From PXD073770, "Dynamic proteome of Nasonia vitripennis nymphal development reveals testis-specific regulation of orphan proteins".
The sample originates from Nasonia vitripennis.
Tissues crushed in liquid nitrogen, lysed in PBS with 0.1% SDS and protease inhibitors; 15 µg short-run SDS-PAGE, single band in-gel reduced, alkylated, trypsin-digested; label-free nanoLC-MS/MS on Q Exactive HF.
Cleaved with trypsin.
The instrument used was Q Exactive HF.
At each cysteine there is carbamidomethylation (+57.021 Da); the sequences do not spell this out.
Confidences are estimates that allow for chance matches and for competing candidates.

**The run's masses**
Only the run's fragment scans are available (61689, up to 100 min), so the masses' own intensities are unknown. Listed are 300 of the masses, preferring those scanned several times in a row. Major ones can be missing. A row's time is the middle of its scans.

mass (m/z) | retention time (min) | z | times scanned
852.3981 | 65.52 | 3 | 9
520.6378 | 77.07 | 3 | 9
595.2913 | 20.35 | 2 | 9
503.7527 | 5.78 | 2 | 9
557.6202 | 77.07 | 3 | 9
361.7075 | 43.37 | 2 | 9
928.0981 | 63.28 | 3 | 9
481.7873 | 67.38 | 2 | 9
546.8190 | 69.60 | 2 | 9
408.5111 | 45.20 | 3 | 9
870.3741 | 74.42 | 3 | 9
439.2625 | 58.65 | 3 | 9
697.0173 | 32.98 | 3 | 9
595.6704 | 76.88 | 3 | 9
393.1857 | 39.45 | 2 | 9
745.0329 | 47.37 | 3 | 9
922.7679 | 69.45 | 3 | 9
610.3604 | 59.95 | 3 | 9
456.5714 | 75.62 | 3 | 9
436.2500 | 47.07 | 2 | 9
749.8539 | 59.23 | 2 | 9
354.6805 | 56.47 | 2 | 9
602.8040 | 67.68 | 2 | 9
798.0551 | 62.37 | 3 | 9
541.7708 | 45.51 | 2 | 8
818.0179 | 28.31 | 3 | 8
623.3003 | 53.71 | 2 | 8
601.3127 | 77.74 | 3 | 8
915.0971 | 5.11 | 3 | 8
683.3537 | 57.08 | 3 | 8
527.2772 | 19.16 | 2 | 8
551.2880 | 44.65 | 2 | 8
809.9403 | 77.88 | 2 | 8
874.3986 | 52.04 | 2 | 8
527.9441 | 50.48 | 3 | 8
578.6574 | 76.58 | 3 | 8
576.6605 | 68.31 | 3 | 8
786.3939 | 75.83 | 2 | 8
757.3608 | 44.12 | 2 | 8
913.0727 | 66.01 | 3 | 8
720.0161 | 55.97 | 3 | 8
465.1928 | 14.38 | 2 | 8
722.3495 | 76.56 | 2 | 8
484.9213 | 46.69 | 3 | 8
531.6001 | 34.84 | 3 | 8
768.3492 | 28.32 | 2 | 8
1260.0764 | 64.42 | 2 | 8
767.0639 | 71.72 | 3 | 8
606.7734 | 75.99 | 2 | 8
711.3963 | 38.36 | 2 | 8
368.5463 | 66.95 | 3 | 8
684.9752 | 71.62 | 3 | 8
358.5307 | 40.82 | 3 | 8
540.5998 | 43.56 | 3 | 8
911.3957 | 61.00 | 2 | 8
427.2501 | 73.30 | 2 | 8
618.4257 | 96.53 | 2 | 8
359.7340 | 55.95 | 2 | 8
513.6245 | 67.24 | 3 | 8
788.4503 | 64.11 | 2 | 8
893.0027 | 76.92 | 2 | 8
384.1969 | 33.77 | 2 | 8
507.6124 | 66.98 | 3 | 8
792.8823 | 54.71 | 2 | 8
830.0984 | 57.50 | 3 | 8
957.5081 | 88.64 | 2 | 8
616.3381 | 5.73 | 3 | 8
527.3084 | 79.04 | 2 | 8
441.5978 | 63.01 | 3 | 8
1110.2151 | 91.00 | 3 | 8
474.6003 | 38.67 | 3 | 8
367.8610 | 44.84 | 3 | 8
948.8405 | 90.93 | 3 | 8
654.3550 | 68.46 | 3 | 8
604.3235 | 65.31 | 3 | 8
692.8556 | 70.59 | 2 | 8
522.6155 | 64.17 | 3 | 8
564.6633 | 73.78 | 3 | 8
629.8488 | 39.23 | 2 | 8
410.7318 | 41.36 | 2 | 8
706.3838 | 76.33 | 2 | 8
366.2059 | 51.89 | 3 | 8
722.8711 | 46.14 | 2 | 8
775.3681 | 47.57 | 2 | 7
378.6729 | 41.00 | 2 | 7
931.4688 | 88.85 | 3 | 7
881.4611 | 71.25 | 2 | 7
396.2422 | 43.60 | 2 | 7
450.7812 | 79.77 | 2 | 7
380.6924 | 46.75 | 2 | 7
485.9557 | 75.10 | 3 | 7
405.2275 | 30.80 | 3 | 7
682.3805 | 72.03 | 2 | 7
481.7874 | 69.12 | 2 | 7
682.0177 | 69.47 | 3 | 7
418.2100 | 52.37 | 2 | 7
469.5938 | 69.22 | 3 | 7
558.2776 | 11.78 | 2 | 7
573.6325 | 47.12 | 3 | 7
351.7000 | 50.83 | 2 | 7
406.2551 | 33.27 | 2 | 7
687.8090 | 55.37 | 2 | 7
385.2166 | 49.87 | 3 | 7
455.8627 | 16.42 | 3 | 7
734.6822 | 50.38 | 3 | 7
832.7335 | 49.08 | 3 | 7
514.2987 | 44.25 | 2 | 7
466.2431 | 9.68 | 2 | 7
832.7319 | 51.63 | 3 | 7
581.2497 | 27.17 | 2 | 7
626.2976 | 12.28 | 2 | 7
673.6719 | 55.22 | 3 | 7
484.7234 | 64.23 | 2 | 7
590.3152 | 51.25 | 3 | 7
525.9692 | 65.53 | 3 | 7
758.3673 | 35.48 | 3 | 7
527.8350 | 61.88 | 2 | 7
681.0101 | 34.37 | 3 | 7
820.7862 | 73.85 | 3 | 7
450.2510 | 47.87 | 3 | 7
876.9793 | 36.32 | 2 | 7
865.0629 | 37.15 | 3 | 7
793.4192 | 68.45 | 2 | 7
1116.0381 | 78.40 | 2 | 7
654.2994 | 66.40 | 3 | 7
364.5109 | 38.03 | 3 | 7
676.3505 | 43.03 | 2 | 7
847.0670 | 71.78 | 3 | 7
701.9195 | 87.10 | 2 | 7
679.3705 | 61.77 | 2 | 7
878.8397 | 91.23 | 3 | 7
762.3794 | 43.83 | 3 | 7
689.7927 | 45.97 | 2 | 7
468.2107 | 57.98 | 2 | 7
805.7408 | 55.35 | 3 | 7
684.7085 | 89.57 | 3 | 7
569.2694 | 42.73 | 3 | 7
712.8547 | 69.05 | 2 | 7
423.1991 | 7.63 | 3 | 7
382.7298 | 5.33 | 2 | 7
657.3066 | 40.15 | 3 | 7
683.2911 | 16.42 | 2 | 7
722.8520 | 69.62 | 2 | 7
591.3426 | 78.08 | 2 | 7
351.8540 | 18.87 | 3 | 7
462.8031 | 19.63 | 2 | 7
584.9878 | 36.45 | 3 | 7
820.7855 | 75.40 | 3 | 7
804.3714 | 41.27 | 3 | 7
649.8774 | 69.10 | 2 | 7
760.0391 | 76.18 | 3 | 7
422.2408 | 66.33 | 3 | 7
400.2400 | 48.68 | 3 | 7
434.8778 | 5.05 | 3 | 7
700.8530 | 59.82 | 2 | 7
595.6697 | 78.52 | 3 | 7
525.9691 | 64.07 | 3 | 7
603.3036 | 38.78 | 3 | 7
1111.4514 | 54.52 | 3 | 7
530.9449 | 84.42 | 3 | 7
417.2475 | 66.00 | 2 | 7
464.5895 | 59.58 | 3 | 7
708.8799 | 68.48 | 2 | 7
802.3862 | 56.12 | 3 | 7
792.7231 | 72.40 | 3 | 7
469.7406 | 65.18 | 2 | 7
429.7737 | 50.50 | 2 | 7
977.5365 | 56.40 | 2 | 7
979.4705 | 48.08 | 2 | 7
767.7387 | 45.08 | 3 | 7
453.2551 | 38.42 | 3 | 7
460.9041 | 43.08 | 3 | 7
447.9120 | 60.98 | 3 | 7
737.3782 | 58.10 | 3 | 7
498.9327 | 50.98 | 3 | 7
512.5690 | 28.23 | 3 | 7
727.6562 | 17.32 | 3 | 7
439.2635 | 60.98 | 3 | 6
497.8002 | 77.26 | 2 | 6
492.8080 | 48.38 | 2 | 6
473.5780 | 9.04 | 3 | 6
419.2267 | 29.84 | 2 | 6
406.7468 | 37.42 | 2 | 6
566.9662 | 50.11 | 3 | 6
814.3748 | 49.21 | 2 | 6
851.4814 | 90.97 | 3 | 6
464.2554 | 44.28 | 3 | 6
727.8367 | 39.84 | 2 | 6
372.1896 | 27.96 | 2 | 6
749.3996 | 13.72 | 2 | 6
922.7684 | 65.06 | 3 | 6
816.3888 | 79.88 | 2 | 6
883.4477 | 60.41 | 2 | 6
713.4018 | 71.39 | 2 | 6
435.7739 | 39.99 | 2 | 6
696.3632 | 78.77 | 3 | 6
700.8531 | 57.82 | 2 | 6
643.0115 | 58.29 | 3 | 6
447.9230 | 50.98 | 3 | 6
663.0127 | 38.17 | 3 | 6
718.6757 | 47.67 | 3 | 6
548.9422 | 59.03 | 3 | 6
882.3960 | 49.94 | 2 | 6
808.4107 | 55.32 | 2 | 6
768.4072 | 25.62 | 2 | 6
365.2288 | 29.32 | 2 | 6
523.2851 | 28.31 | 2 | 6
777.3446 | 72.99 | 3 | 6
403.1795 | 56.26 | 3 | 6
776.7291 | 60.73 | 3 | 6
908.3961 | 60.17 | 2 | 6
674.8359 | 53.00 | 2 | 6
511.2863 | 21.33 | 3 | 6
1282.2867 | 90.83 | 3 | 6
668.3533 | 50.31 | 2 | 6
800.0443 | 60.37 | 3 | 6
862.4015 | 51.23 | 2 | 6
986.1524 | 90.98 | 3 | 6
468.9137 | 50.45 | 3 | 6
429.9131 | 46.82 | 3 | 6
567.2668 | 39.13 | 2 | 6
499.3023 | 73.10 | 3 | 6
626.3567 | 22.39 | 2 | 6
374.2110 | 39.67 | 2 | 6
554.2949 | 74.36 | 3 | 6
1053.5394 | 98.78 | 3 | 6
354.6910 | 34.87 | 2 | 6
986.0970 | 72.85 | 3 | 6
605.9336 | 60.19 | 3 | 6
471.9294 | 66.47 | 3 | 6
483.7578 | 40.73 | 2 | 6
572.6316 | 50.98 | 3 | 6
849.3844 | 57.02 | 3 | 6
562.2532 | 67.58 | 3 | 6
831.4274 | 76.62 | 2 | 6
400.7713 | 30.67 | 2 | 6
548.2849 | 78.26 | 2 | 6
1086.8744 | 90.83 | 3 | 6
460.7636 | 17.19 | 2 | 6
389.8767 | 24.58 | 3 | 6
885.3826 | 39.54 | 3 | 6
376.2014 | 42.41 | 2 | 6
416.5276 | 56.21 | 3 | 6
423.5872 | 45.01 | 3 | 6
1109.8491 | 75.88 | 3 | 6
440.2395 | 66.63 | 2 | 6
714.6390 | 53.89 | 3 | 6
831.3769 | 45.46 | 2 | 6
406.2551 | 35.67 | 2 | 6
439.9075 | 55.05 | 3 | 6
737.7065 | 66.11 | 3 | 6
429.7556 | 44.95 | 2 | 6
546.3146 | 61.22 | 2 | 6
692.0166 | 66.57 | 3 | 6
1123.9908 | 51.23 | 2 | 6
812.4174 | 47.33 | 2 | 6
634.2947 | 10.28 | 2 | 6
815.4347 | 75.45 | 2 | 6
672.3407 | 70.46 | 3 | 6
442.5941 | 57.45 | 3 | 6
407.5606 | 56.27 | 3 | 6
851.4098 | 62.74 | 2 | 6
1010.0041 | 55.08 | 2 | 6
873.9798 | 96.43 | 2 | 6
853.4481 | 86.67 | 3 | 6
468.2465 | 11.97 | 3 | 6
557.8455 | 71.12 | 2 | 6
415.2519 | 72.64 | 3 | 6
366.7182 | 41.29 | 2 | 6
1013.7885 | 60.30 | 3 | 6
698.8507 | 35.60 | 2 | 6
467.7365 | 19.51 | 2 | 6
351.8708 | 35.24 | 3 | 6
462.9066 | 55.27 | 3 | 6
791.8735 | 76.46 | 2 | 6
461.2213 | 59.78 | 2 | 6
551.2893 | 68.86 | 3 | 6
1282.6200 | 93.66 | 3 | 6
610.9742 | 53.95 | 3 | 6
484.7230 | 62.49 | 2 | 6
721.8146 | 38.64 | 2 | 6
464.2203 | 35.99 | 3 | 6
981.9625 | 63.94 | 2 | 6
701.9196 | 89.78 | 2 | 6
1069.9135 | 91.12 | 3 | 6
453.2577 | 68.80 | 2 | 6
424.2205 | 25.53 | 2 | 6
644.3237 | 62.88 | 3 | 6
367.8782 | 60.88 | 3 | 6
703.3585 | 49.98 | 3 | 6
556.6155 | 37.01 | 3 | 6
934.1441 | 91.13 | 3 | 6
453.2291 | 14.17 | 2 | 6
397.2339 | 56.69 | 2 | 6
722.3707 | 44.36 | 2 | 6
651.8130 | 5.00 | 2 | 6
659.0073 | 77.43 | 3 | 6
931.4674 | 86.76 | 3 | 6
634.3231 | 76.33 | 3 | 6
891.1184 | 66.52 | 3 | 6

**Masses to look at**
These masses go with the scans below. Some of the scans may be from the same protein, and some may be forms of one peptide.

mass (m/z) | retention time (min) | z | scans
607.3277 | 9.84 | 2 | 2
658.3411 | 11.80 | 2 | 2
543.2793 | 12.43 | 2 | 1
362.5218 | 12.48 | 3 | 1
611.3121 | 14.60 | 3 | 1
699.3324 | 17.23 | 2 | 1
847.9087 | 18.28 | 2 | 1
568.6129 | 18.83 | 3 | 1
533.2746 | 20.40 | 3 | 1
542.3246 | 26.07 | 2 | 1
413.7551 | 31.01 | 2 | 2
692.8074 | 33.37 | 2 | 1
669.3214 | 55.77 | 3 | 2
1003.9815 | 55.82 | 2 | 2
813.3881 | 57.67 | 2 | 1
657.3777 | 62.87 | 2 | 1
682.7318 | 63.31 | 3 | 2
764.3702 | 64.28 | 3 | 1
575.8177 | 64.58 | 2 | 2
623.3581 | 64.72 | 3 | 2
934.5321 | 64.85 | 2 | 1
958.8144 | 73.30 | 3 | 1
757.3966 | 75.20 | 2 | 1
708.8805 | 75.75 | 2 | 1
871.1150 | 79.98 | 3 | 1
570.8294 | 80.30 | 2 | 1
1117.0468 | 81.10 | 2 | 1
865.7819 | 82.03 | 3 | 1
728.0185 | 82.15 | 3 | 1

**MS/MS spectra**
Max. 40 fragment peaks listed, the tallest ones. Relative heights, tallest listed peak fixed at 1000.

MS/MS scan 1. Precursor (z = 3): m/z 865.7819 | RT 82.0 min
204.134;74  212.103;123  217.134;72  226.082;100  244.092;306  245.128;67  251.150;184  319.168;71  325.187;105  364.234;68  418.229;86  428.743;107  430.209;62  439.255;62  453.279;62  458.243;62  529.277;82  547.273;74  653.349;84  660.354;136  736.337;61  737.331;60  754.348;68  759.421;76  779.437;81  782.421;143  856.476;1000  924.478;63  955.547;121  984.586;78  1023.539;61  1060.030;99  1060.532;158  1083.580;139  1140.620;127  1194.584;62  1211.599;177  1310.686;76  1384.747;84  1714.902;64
Matched peaks: 204.134: y2; 212.103: int. PN; 217.134: int. PF-CO; 226.082: b2-H2O; 244.092: b2; 245.128: int. PF; 325.187: int. PNI; 418.229: y4; 428.743: y8 2+; 430.209: int. PFGQ; 439.255: int. PVLE; 453.279: int. PNIK; 458.243: int. KPTM; 529.277: int. PFGQV; 547.273: y5; 653.349: int. PVLEVD; 660.354: y6; 736.337: b6-H2O; 737.331: b6-NH3; 754.348: b6; 759.421: y7; 856.476: y8; 955.547: y9; 1083.580: y20 2+; 1140.620: y11; 1211.599: b10; 1384.747: y13
Peptide call: ENWPNIKPTMPFGQVPVLEVDGK - 99%
Protein: glutathione transferase (100115049, A0A7M6US12)

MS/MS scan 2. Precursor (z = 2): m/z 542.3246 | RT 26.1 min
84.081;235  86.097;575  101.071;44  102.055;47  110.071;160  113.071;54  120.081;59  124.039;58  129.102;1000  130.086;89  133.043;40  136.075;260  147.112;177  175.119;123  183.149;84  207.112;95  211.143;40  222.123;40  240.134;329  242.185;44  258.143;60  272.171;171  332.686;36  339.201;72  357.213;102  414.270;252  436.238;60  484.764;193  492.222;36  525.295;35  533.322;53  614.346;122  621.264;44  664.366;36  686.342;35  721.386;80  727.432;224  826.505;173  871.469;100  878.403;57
Matched peaks: 84.081: imm. K-NH3; 86.097: imm. L/I; 102.055: a1; 129.102: y1-H2O; 130.086: y1-NH3; 147.112: y1; 240.134: b2-H2O; 242.185: y2-H2O; 258.143: b2; 339.201: b3-H2O; 357.213: b3; 414.270: y4; 525.295: y5-H2O; 533.322: precursor-H2O 2+; 614.346: y6; 727.432: y7; 826.505: y8
Peptide call: EKVLAEPGIK - 99%
Protein: glutathione transferase (100115049, A0A7M6US12)

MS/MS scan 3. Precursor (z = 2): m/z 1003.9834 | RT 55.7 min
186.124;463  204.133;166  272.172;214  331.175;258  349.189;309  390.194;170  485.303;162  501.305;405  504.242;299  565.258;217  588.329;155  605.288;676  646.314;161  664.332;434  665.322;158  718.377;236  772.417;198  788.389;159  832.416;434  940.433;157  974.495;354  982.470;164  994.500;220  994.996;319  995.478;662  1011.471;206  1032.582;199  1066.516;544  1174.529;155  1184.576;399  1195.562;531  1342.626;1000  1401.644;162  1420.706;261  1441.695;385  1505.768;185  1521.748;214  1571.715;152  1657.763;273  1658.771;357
Matched peaks: 186.124: b2; 331.175: b3-H2O; 349.189: b3; 390.194: y3; 504.242: y4; 565.258: b5; 605.288: y5; 646.314: b6-H2O; 664.332: b6; 718.377: y6; 832.416: y7; 940.433: b8; 995.478: y8; 1011.471: b9; 1066.516: y9; 1174.529: b10; 1195.562: y10; 1342.626: y11; 1401.644: b12; 1441.695: y12; 1657.763: y14; 1658.771: y14 iso1
Peptide call: GKYSEVFEAYNITNNEK selected as M+1 - 99%
Protein: Casein kinase II subunit alpha (A0A7M7QKY4)

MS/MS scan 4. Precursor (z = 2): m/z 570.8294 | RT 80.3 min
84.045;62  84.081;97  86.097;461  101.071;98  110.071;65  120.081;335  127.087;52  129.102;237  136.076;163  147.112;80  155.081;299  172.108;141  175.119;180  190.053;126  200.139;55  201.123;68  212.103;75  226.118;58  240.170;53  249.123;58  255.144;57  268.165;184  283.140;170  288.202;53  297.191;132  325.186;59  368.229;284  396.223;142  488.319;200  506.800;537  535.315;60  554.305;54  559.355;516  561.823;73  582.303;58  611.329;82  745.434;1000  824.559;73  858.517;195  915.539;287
Matched peaks: 86.097: imm. L/I; 101.071: a2; 127.087: int. GP-CO; 155.081: int. GP; 175.119: y1; 201.123: int. SL; 212.103: int. GPG; 226.118: b3; 255.144: a4; 268.165: int. PGL; 283.140: b4; 288.202: y2; 325.186: int. GPGL; 368.229: a5; 396.223: b5; 488.319: y4; 506.800: y9 2+; 535.315: y10 2+; 554.305: a6; 559.355: y5; 561.823: precursor-H2O 2+; 582.303: b6; 745.434: y6; 858.517: y7; 915.539: y8
Peptide call: AGPGLWASLIR - 99%
Protein: Splicing factor 3B subunit 3 (A0A7M6URF9)

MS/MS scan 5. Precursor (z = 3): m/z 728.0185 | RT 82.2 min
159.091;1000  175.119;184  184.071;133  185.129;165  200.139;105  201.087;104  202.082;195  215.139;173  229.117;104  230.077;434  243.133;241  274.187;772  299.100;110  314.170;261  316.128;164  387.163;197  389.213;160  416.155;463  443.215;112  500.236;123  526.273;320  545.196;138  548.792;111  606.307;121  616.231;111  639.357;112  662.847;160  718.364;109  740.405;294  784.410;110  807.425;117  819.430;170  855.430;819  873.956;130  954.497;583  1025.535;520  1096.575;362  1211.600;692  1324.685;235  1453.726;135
Matched peaks: 159.091: imm. W; 175.119: y1; 185.129: int. AL; 201.087: int. EA; 202.082: a2; 215.139: int. TI; 229.117: int. ID; 230.077: b2; 243.133: int. LE; 274.187: y2; 314.170: int. EAL; 316.128: int. WE; 387.163: int. WEA; 389.213: y3; 416.155: b3; 443.215: int. EALE; 526.273: y4; 545.196: b4; 548.792: y10 2+; 606.307: y11 2+; 616.231: b5; 639.357: y5; 662.847: y12 2+; 718.364: y13-H2O 2+; 740.405: y6; 819.430: y15 2+; 855.430: y7; 954.497: y8; 1025.535: y9; 1096.575: y10; 1211.600: y11; 1324.685: y12; 1453.726: y13
Peptide call: NDWEALEIDAAVDTIHDVR - 99%
Protein: glutathione transferase (100115049, A0A7M6US12)

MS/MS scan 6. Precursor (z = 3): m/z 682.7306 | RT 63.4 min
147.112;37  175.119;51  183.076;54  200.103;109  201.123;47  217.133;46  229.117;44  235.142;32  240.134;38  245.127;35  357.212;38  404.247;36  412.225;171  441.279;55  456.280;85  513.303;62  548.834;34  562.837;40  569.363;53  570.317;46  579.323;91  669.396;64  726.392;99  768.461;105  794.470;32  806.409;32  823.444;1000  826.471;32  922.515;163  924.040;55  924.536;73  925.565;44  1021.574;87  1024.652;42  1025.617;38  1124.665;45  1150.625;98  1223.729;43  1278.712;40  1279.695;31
Matched peaks: 175.119: y1; 183.076: b2-NH3; 200.103: b2; 201.123: int. EV-CO; 217.133: int. PF-CO; 229.117: int. EV; 245.127: int. PF; 357.212: int. VKE; 412.225: y6 2+; 441.279: b4; 456.280: int. EVVK; 513.303: b9 2+; 562.837: b10 2+; 570.317: b5; 579.323: y4; 669.396: b6; 726.392: y5; 768.461: b7; 806.409: y6-NH3; 823.444: y6; 922.515: y7; 924.040: y15 2+; 924.536: y15 2+ iso1; 1021.574: y8; 1124.665: b10; 1150.625: y9; 1223.729: b11; 1278.712: y10
Peptide call: AQKLEVVKEVVPFYIQR - 99%
Protein: glutathione transferase (100115049, A0A7M6US12)

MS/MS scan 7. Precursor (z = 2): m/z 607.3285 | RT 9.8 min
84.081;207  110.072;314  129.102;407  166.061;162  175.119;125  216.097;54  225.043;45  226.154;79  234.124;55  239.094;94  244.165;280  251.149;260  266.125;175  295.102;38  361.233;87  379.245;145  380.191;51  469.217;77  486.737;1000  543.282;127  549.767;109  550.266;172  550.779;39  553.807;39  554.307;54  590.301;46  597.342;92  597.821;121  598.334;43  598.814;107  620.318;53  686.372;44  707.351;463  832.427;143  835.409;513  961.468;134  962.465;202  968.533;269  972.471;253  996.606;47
Matched peaks: 84.081: imm. K-NH3; 110.072: imm. H; 175.119: y1; 216.097: int. QS; 251.149: int. IH; 266.125: int. HQ; 361.233: b3-H2O; 379.245: b3; 486.737: y8 2+; 543.282: y9 2+; 598.814: precursor-NH3 2+; 620.318: y5; 707.351: y6; 835.409: y7; 972.471: y8
Peptide call: KIHQSTAICR - 99%
Protein: glutathione transferase (100115049, A0A7M6US12)

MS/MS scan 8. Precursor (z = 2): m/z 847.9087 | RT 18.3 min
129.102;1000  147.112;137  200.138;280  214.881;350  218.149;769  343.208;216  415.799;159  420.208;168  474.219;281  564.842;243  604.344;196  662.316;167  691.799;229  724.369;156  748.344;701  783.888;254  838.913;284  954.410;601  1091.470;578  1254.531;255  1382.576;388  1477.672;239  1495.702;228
Matched peaks: 129.102: y1-H2O; 147.112: y1; 200.138: b2; 218.149: y2; 420.208: y4; 604.344: b6; 662.316: y6; 691.799: y12 2+; 724.369: b7-NH3; 748.344: y13 2+; 838.913: precursor-H2O 2+; 954.410: y8; 1091.470: y9; 1254.531: y10; 1382.576: y12; 1477.672: b13; 1495.702: y13
Peptide call: AKLGAYHYENQSDAK - 99%
Protein: glutathione transferase (100115049, A0A7M6US12)

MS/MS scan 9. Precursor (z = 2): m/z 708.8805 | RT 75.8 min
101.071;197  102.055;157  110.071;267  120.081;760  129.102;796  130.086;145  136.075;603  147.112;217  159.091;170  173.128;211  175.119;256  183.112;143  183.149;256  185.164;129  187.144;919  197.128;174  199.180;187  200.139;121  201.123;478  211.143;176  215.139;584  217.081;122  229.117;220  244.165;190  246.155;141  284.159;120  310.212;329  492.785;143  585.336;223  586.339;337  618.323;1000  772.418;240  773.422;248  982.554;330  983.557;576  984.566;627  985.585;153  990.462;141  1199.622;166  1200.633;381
Matched peaks: 129.102: y1-H2O; 130.086: y1-NH3; 136.075: imm. Y; 147.112: y1; 159.091: imm. W; 187.144: a2; 197.128: b2-H2O; 215.139: b2; 310.212: b3-H2O; 618.323: y6; 990.462: y9
Peptide call: LTIVAWDPPGYGK - 90%
Protein: AB hydrolase-1 domain-containing protein (100119762, A0A7M7HCX3)

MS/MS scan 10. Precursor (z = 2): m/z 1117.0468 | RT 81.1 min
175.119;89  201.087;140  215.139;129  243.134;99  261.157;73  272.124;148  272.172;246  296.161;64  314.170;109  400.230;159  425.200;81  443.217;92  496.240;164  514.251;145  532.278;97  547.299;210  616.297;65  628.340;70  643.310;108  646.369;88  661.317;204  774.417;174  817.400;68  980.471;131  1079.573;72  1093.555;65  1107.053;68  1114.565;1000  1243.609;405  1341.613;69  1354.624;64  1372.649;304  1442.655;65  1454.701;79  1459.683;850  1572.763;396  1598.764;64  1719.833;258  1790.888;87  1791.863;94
Matched peaks: 175.119: y1; 201.087: int. AE; 215.139: a2; 243.134: b2; 272.124: int. AEA; 272.172: y2; 296.161: b3-H2O; 314.170: b3; 400.230: y4; 425.200: b4-H2O; 443.217: b4; 496.240: b5-H2O; 514.251: b5; 547.299: y5; 643.310: b6-H2O; 646.369: y6; 661.317: b6; 1114.565: y10; 1243.609: y11; 1372.649: y12; 1572.763: y14; 1719.833: y15; 1790.888: y16
Peptide call: ELAEAFLSEEPNEQVFGAPR - 99%
Protein: Splicing factor 3B subunit 3 (A0A7M6URF9)

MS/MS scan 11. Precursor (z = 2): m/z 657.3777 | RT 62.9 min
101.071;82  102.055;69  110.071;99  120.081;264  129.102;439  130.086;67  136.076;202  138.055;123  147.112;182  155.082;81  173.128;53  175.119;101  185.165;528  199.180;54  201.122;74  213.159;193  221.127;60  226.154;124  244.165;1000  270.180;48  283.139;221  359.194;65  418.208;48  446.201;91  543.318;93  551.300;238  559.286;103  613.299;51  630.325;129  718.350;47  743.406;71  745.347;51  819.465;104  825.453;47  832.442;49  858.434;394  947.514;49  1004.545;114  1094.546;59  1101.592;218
Matched peaks: 101.071: imm. Q; 129.102: y1-H2O; 130.086: y1-NH3; 136.076: imm. Y; 147.112: y1; 155.082: int. PG; 185.165: a2; 213.159: b2; 226.154: y2-H2O; 244.165: y2; 283.139: int. PGQ; 359.194: y3; 446.201: int. PGQY; 543.318: y5; 551.300: y10 2+; 559.286: int. PGQYL; 630.325: int. PGQYLA; 819.465: y7; 825.453: b8-NH3; 947.514: y8; 1004.545: y9; 1101.592: y10
Peptide call: IVPGQYLAIDPK - 99%
Protein: Splicing factor 3B subunit 3 (A0A7M6URF9)

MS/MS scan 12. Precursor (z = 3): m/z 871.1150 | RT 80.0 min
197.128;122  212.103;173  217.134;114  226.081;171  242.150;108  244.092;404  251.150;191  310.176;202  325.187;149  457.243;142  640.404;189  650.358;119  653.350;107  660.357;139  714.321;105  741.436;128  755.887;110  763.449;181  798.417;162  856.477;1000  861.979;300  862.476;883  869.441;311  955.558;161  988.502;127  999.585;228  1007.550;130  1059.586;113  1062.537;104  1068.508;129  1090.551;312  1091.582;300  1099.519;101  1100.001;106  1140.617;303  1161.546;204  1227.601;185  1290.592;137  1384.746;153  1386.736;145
Compared with scan 1, this peptide measures about 16.00 Da heavier. Recurring here: scan 1's b2, y6, y8, y9, y11 and y13. Moved by the same mass, divided by the ion's charge: scan 1's y20 2+ to 1091.582.
Matched peaks: 226.081: b2-H2O; 244.092: b2; 325.187: int. PNI; 653.350: int. PVLEVD; 660.357: y6; 856.477: y8; 955.558: y9; 1059.586: y20-CH4SO 2+; 1062.537: b9-H2O; 1091.582: y20 2+; 1140.617: y11; 1384.746: y13
Peptide call: ENWPNIKPTM(ox)PFGQVPVLEVDGK - 90%
Protein: glutathione transferase (100115049, A0A7M6US12)

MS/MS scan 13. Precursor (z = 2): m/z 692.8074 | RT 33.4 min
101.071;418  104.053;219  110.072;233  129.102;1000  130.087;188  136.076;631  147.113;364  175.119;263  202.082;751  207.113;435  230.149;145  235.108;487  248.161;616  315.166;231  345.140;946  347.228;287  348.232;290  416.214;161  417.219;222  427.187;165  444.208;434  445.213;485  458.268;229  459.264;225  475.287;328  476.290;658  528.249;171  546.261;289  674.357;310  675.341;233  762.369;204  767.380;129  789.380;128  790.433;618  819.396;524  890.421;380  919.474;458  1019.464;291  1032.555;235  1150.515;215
Matched peaks: 104.053: imm. M; 129.102: y1-H2O; 130.087: y1-NH3; 136.076: imm. Y; 147.113: y1; 207.113: a2; 235.108: b2; 315.166: y3-H2O; 345.140: int. ETN; 789.380: y7; 890.421: y8; 1019.464: y9; 1150.515: y10
Peptide call: YAMETNDNLGEK - 99%
Protein: Carboxylic ester hydrolase (A0A7M6UVI2)

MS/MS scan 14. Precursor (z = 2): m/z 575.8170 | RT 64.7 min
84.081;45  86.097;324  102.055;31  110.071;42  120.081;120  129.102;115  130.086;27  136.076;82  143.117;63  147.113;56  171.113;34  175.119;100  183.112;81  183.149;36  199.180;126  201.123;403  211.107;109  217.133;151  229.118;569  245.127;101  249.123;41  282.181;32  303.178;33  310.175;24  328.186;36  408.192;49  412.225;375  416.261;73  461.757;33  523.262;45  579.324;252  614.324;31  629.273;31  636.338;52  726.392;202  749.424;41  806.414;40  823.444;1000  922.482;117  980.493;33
Compared with scan 6, this peptide measures about 895.55 Da lighter. Recurring here: that scan's y1, y4, y5, y6 and y6 2+. Shifted by that mass: that scan's b10 to 229.118 (b2 here), b11 to 328.186 (b3 here).
Matched peaks: 86.097: imm. L/I; 102.055: a1; 120.081: imm. F; 136.076: imm. Y; 175.119: y1; 201.123: a2; 211.107: b2-H2O; 217.133: int. PF-CO; 229.118: b2; 245.127: int. PF; 303.178: y2; 310.175: b3-H2O; 328.186: b3; 408.192: int. PFY; 412.225: y6 2+; 416.261: y3; 461.757: y7 2+; 579.324: y4; 726.392: y5; 806.414: y6-NH3; 823.444: y6
Peptide call: EVVPFYIQR - 99%
Protein: glutathione transferase (100115049, A0A7M6US12)

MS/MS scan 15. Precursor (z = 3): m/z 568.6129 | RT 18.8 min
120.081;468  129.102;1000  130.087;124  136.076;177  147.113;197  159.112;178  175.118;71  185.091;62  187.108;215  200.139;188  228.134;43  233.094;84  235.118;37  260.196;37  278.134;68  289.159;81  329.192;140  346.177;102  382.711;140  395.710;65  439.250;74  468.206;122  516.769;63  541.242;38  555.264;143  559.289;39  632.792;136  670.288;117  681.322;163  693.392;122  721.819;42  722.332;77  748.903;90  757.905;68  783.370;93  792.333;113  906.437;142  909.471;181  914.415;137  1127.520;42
Matched peaks: 175.118: y1; 187.108: a2; 278.134: y4 2+; 289.159: y2; 346.177: b6 2+; 395.710: b7 2+; 555.264: y4; 559.289: b5-H2O; 632.792: y10 2+; 670.288: y5; 681.322: y11 2+; 783.370: y6; 914.415: y7; 1127.520: y9
Peptide call: DVKPHNVMIDHENR - 99%
Protein: Casein kinase II subunit alpha (A0A7M7QKY4)

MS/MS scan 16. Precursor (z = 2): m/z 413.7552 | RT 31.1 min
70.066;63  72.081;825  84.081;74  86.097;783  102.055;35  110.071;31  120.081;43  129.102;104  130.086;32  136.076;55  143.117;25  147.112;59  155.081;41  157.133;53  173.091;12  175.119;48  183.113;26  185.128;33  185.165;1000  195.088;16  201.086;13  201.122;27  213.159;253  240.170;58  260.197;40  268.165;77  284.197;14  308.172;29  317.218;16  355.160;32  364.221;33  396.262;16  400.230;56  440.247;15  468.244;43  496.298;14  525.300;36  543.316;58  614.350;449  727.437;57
Against scan 2, this peptide measures about 257.14 Da lighter. The peaks in common include that scan's y1, y6 and y7.
Matched peaks: 70.066: imm. P; 72.081: imm. V; 84.081: imm. K-NH3; 86.097: imm. L/I; 102.055: imm. E; 129.102: y1-H2O; 130.086: y1-NH3; 147.112: y1; 155.081: int. PG; 157.133: int. LA-CO; 173.091: int. AE-CO; 185.128: int. LA; 185.165: a2; 201.086: int. AE; 213.159: b2; 260.197: y2; 268.165: int. PGI; 284.197: b3; 317.218: y3; 355.160: int. AEPG; 364.221: y7 2+; 396.262: y4-H2O; 525.300: y5-H2O; 543.316: y5; 614.350: y6; 727.437: y7
Peptide call: VLAEPGIK - 99%
Protein: glutathione transferase (100115049, A0A7M6US12)

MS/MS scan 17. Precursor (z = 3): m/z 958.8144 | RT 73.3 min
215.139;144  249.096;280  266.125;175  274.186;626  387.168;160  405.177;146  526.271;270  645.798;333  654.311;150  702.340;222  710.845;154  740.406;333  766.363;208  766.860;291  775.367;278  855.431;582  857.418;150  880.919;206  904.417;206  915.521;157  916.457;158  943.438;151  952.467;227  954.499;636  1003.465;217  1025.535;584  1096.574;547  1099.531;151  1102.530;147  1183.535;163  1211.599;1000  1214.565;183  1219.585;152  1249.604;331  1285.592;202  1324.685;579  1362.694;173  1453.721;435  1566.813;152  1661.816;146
Matched peaks: 215.139: int. TI; 249.096: b2-NH3; 266.125: b2; 274.186: y2; 387.168: int. WEA; 526.271: y4; 645.798: b12-NH3 2+; 654.311: b12 2+; 702.340: b13-NH3 2+; 710.845: b13 2+; 740.406: y6; 766.363: b14-H2O 2+; 766.860: b14-NH3 2+; 775.367: b14 2+; 855.431: y7; 880.919: b16-NH3 2+; 904.417: b9-NH3; 952.467: precursor-H2O 3+; 954.499: y8; 1025.535: y9; 1096.574: y10; 1211.599: y11; 1219.585: y22 2+; 1324.685: y12; 1453.721: y13; 1566.813: y14
Peptide call: QHGLAGKNDWEALEIDAAVDTIHDVR selected as M+1 - 99%
Protein: glutathione transferase (100115049, A0A7M6US12)

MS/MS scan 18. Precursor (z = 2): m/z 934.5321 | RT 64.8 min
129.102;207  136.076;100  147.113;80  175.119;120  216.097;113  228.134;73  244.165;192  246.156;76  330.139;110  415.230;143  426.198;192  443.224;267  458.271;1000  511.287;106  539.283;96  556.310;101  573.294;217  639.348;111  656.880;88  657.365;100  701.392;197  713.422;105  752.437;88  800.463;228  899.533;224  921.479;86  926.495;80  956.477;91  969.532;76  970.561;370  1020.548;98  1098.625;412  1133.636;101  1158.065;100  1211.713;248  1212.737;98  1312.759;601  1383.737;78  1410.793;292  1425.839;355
Matched peaks: 175.119: y1; 216.097: b3; 228.134: int. NI; 330.139: b4; 415.230: a5; 426.198: b5-NH3; 443.224: b5; 458.271: y4; 539.283: b6-NH3; 556.310: b6; 573.294: y5; 639.348: b7-H2O; 656.880: y12 2+; 657.365: b7; 701.392: y6; 713.422: y13 2+; 752.437: b8-H2O; 800.463: y7; 899.533: y8; 969.532: b10; 970.561: y9; 1098.625: y10; 1211.713: y11; 1312.759: y12; 1410.793: b14; 1425.839: y13
Peptide call: GGTNIITLQAVVKDPVSR - 99%
Protein: Casein kinase II subunit alpha (A0A7M7QKY4)

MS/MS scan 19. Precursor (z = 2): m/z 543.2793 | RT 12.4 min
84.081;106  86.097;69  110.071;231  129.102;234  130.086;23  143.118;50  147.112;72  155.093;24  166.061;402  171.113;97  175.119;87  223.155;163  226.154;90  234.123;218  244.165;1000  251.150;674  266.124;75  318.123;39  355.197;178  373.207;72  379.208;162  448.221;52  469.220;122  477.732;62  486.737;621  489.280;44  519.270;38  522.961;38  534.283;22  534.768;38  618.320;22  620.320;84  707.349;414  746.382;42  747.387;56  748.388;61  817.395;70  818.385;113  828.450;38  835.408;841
Against scan 7, this peptide measures about 128.10 Da lighter. The peaks in common include that scan's y1, y5, y6, y7 and y8 2+. Shifted by that mass: scan 7's b3 to 251.150 (b2 here).
Matched peaks: 86.097: imm. L/I; 110.071: imm. H; 175.119: y1; 223.155: a2; 251.150: b2; 266.124: int. HQ; 318.123: y2-NH3; 373.207: int. STAI; 379.208: b3; 477.732: y8-H2O 2+; 486.737: y8 2+; 519.270: y4; 534.768: precursor-NH3 2+; 620.320: y5; 707.349: y6; 817.395: y7-H2O; 818.385: y7-NH3; 835.408: y7
Peptide call: IHQSTAICR - 99%
Protein: glutathione transferase (100115049, A0A7M6US12)

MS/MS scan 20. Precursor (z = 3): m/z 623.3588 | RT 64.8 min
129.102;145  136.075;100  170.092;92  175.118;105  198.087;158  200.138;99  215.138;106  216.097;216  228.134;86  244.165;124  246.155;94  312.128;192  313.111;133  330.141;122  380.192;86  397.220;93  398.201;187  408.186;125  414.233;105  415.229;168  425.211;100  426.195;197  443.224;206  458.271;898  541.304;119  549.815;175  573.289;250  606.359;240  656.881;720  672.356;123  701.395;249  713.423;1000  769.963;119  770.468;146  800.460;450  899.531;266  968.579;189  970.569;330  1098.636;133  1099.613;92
Same neutral mass as scan 18, at another charge and at about the same time. The peaks in common include that scan's y1, y4, y6, y7, y8, y9, y12 2+ and y13 2+.
Matched peaks: 175.118: y1; 198.087: b3-H2O; 200.138: int. NI-CO; 215.138: int. IT; 216.097: b3; 228.134: int. NI; 312.128: b4-H2O; 313.111: b4-NH3; 330.141: b4; 414.233: int. TLQA; 415.229: a5; 425.211: b5-H2O; 426.195: b5-NH3; 443.224: b5; 458.271: y4; 541.304: y10-NH3 2+; 549.815: y10 2+; 606.359: y11 2+; 656.881: y12 2+; 701.395: y6; 713.423: y13 2+; 769.963: y14 2+; 770.468: y14 2+ iso1; 800.460: y7; 899.531: y8; 970.569: y9
Peptide call: GGTNIITLQAVVKDPVSR - 99%
Protein: Casein kinase II subunit alpha (A0A7M7QKY4)

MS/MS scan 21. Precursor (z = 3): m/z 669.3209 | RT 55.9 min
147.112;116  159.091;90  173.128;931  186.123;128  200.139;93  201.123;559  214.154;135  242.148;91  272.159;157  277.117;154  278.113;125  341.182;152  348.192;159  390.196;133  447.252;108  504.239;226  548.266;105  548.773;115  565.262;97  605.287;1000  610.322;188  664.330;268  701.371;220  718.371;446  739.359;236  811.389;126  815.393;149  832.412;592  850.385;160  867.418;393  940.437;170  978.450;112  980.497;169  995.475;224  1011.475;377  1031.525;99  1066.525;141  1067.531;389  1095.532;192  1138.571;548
Matched peaks: 147.112: y1; 186.123: b2; 277.117: int. FE; 278.113: int. YN; 390.196: y3; 504.239: y4; 565.262: b5; 605.287: y5; 664.330: b6; 718.371: y6; 811.389: b7; 815.393: y7-NH3; 832.412: y7; 940.437: b8; 978.450: y8-NH3; 995.475: y8; 1011.475: b9
Peptide call: GKYSEVFEAYNITNNEK - 99%
Protein: Casein kinase II subunit alpha (A0A7M7QKY4)

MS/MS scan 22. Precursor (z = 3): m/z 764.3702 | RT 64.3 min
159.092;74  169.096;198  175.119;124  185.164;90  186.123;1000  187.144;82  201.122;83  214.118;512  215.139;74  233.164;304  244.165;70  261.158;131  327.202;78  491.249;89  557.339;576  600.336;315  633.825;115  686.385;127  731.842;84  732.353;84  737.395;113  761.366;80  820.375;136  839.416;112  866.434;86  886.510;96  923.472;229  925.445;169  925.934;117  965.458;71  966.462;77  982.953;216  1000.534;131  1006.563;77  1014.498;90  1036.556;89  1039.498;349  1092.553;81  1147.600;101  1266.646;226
Matched peaks: 186.123: a2; 201.122: int. SI; 214.118: b2; 327.202: b3; 557.339: y5; 686.385: y6; 839.416: y14 2+; 886.510: y8; 925.445: y16 2+; 982.953: y17 2+; 1000.534: y9; 1039.498: y18 2+; 1147.600: y10
Peptide call: NVIDGDLCEQFNSIEPGKQK - 90%
Protein: Splicing factor 3B subunit 3 (A0A7M6URF9)

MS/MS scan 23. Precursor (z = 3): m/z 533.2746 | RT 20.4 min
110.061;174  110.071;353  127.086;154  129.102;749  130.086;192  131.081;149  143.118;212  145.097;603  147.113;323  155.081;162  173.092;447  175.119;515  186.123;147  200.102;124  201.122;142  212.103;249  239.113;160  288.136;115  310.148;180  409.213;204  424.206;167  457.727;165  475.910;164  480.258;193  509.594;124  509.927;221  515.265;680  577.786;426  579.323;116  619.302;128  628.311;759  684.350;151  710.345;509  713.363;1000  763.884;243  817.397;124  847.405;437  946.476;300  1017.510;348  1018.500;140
Matched peaks: 110.071: imm. H; 129.102: y1-H2O; 130.086: y1-NH3; 145.097: a2; 147.113: y1; 155.081: b2-H2O; 173.092: b2; 212.103: b3-H2O; 239.113: int. TH; 310.148: int. THA; 424.206: y8 2+; 475.910: y14 3+; 509.594: y15 3+; 509.927: y15 3+ iso1; 577.786: y11 2+; 619.302: y12-H2O 2+; 628.311: y12 2+; 710.345: y7; 713.363: y14 2+; 763.884: y15 2+; 847.405: y8; 946.476: y9; 1017.510: y10
Peptide call: ATGITHAVHGNFSGTK - 99%
Protein: Splicing factor 3B subunit 3 (A0A7M6URF9)

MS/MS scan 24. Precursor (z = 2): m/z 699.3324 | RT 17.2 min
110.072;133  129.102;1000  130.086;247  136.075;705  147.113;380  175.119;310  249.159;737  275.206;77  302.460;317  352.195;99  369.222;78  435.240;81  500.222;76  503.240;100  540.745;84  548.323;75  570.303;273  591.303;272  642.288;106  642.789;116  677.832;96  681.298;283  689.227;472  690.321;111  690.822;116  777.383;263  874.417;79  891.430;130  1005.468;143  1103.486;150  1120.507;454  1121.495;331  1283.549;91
Matched peaks: 129.102: y1-H2O; 130.086: y1-NH3; 136.075: imm. Y; 147.113: y1; 249.159: a2; 275.206: y2; 435.240: y3; 503.240: y9 2+; 548.323: y4; 642.288: y11 2+; 642.789: y11 2+ iso1; 690.321: precursor-NH3 2+; 690.822: precursor-NH3 2+ iso1; 777.383: y7; 874.417: y8-NH3; 891.430: y8; 1005.468: y9; 1103.486: y10-NH3; 1120.507: y10; 1283.549: y11
Peptide call: IYDNNGGDICKK selected as M+1 - 99%
Protein: AB hydrolase-1 domain-containing protein (100119762, A0A7M7HCX3)

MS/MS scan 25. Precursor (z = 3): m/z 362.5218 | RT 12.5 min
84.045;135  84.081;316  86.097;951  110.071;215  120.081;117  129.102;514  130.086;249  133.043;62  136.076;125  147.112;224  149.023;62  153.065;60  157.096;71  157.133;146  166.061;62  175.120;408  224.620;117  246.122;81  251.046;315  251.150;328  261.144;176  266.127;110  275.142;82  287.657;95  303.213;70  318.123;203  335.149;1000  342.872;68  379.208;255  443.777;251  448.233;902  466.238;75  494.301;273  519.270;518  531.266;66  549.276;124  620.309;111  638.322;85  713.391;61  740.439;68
The same neutral mass as scan 19, in a different charge state and at about the same time. Shared peaks include scan 19's b2, b3, y1 and y4.
Matched peaks: 84.045: imm. Q-NH3; 86.097: imm. L/I; 110.071: imm. H; 133.043: imm. C(cam); 175.120: y1; 224.620: y3 2+; 251.150: b2; 275.142: b5-H2O 2+; 318.123: y2-NH3; 335.149: y2; 379.208: b3; 448.233: y3; 466.238: b4; 519.270: y4; 549.276: b5-H2O; 638.322: b6
Peptide call: IHQSTAICR - 99%
Protein: glutathione transferase (100115049, A0A7M6US12)

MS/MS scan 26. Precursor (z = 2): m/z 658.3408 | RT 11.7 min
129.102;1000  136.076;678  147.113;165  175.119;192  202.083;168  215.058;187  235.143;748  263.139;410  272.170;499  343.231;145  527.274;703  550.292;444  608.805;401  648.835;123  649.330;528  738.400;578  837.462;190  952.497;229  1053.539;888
Matched peaks: 136.076: imm. Y; 175.119: y1; 202.083: int. NS; 235.143: a2; 263.139: b2; 272.170: y2; 527.274: y9 2+; 608.805: y10 2+; 649.330: precursor-H2O 2+; 738.400: y6; 837.462: y7; 952.497: y8; 1053.539: y9
Peptide call: VYTDVNSHKPR - 99%
Protein: Casein kinase II subunit alpha (A0A7M7QKY4)

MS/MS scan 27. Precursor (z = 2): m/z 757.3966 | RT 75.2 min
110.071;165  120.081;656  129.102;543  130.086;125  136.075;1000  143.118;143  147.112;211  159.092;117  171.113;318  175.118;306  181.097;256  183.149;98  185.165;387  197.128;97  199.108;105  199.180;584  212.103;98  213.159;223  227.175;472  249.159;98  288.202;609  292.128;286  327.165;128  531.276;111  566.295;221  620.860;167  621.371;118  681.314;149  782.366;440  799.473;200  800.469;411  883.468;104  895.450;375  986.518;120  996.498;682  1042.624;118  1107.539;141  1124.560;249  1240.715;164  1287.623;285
Matched peaks: 136.075: imm. Y; 175.118: y1; 199.180: a2; 227.175: b2; 288.202: y2; 292.128: int. YQ; 566.295: y4; 681.314: y5; 782.366: y6; 895.450: y7; 996.498: y8; 1107.539: y9-NH3; 1124.560: y9; 1287.623: y10
Peptide call: LLYQTLTDYDIR - 99%
Protein: Casein kinase II subunit alpha (A0A7M7QKY4)

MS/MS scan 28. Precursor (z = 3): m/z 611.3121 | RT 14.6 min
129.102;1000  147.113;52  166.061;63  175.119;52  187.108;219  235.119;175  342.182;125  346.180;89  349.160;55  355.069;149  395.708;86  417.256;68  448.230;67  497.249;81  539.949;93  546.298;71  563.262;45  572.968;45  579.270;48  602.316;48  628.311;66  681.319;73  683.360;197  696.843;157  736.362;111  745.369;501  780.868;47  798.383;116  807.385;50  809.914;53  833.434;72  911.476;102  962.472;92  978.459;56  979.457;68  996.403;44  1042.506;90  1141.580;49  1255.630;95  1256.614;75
Compared with scan 15, this peptide measures about 128.10 Da heavier. Recurring here: scan 15's b6 2+ and b7 2+. Moved by the same mass, divided by the ion's charge: that scan's y2 to 417.256 (y3 here), y4 to 683.360 (y5 here), y4 2+ to 342.182 (y5 2+ here), y5 to 798.383 (y6 here), y6 to 911.476 (y7 here).
Matched peaks: 129.102: y1-H2O; 147.113: y1; 187.108: a2; 235.119: int. PH; 342.182: y5 2+; 346.180: b6 2+; 349.160: int. PHN; 395.708: b7 2+; 417.256: y3; 448.230: int. PHNV; 497.249: y12 3+; 539.949: y13 3+; 546.298: y4; 572.968: y14 3+; 579.270: int. PHNVM; 628.311: y10 2+; 683.360: y5; 696.843: y11 2+; 736.362: y12-H2O 2+; 745.369: y12 2+; 798.383: y6; 911.476: y7; 1042.506: y8; 1141.580: y9; 1255.630: y10
Peptide call: DVKPHNVMIDHENRK - 99%
Protein: Casein kinase II subunit alpha (A0A7M7QKY4)

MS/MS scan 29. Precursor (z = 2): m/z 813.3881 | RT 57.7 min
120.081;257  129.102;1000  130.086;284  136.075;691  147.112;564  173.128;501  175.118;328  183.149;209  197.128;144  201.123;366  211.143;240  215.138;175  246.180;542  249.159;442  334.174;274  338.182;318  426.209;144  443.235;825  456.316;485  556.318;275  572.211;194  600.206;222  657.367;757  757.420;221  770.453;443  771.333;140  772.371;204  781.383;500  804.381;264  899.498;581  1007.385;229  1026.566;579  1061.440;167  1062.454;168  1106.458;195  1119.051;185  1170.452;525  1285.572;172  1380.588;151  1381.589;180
Matched peaks: 120.081: imm. F; 129.102: y1-H2O; 130.086: y1-NH3; 136.075: imm. Y; 147.112: y1; 246.180: y2; 456.316: y4; 572.211: a5; 600.206: b5; 781.383: precursor-CH4SO 2+; 804.381: precursor-H2O 2+; 1007.385: b8; 1026.566: y8; 1106.458: b9-CH4SO; 1170.452: b9; 1380.588: b11; 1381.589: b11 iso1
Peptide call: EAM(ox)DHPYFYPIVK - 90%
Protein: Casein kinase II subunit alpha (A0A7M7QKY4)

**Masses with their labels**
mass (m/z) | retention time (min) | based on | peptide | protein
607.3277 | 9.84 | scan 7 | KIHQSTAICR | glutathione transferase (A0A7M6US12)
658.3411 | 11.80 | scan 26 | VYTDVNSHKPR | Casein kinase II subunit alpha (A0A7M7QKY4)
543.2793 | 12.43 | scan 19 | IHQSTAICR | glutathione transferase (A0A7M6US12)
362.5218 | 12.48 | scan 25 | IHQSTAICR | glutathione transferase (A0A7M6US12)
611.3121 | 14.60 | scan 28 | DVKPHNVMIDHENRK | Casein kinase II subunit alpha (A0A7M7QKY4)
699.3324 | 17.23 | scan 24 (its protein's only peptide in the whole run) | IYDNNGGDICKK selected as M+1 | AB hydrolase-1 domain-containing protein (A0A7M7HCX3) (rests on one peptide)
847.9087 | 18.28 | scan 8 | AKLGAYHYENQSDAK | glutathione transferase (A0A7M6US12)
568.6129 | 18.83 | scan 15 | DVKPHNVMIDHENR | Casein kinase II subunit alpha (A0A7M7QKY4)
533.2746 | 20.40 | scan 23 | ATGITHAVHGNFSGTK | Splicing factor 3B subunit 3 (A0A7M6URF9)
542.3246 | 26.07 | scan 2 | EKVLAEPGIK | glutathione transferase (A0A7M6US12)
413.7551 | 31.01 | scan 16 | VLAEPGIK | glutathione transferase (A0A7M6US12)
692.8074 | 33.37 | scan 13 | YAMETNDNLGEK | Carboxylic ester hydrolase (A0A7M6UVI2)
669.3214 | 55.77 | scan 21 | GKYSEVFEAYNITNNEK | Casein kinase II subunit alpha (A0A7M7QKY4)
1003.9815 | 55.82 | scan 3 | GKYSEVFEAYNITNNEK selected as M+1 | Casein kinase II subunit alpha (A0A7M7QKY4)
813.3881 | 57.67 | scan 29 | EAM(ox)DHPYFYPIVK | Casein kinase II subunit alpha (A0A7M7QKY4)
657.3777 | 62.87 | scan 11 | IVPGQYLAIDPK | Splicing factor 3B subunit 3 (A0A7M6URF9)
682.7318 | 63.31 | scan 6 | AQKLEVVKEVVPFYIQR | glutathione transferase (A0A7M6US12)
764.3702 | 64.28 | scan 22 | NVIDGDLCEQFNSIEPGKQK | Splicing factor 3B subunit 3 (A0A7M6URF9)
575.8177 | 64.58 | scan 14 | EVVPFYIQR | glutathione transferase (A0A7M6US12)
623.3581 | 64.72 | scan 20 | GGTNIITLQAVVKDPVSR | Casein kinase II subunit alpha (A0A7M7QKY4)
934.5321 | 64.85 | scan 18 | GGTNIITLQAVVKDPVSR | Casein kinase II subunit alpha (A0A7M7QKY4)
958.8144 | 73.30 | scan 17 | QHGLAGKNDWEALEIDAAVDTIHDVR selected as M+1 | glutathione transferase (A0A7M6US12)
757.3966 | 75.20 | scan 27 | LLYQTLTDYDIR | Casein kinase II subunit alpha (A0A7M7QKY4)
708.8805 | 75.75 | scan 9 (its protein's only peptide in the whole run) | LTIVAWDPPGYGK | AB hydrolase-1 domain-containing protein (A0A7M7HCX3) (rests on one peptide)
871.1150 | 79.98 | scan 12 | ENWPNIKPTM(ox)PFGQVPVLEVDGK | glutathione transferase (A0A7M6US12)
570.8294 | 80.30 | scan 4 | AGPGLWASLIR | Splicing factor 3B subunit 3 (A0A7M6URF9)
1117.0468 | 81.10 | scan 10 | ELAEAFLSEEPNEQVFGAPR | Splicing factor 3B subunit 3 (A0A7M6URF9)
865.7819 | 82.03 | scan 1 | ENWPNIKPTMPFGQVPVLEVDGK | glutathione transferase (A0A7M6US12)
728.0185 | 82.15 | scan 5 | NDWEALEIDAAVDTIHDVR | glutathione transferase (A0A7M6US12)

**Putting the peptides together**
- Scans 1, 2, 5, 6, 7, 8, 12, 14, 16, 17, 19 and 25: 10 peptides of glutathione transferase (100115049, A0A7M6US12). These scans cover residues 37-69, 74-131 and 182-191 of its 202 residues.
- Scans 3, 15, 18, 20, 21, 26, 27, 28 and 29: 7 peptides of Casein kinase II subunit alpha (A0A7M7QKY4). These scans cover residues 9-19, 46-62, 88-105, 121-132, 154-168 and 315-327 of its 420 residues.
- Scans 4, 10, 11, 22 and 23: 5 peptides of Splicing factor 3B subunit 3 (A0A7M6URF9). These scans cover residues 11-26, 115-126, 836-866 and 1171-1190 of its 1216 residues.
- Scans 9 and 24: 2 peptides of AB hydrolase-1 domain-containing protein (100119762, A0A7M7HCX3). These scans cover residues 89-101 and 216-227 of its 292 residues.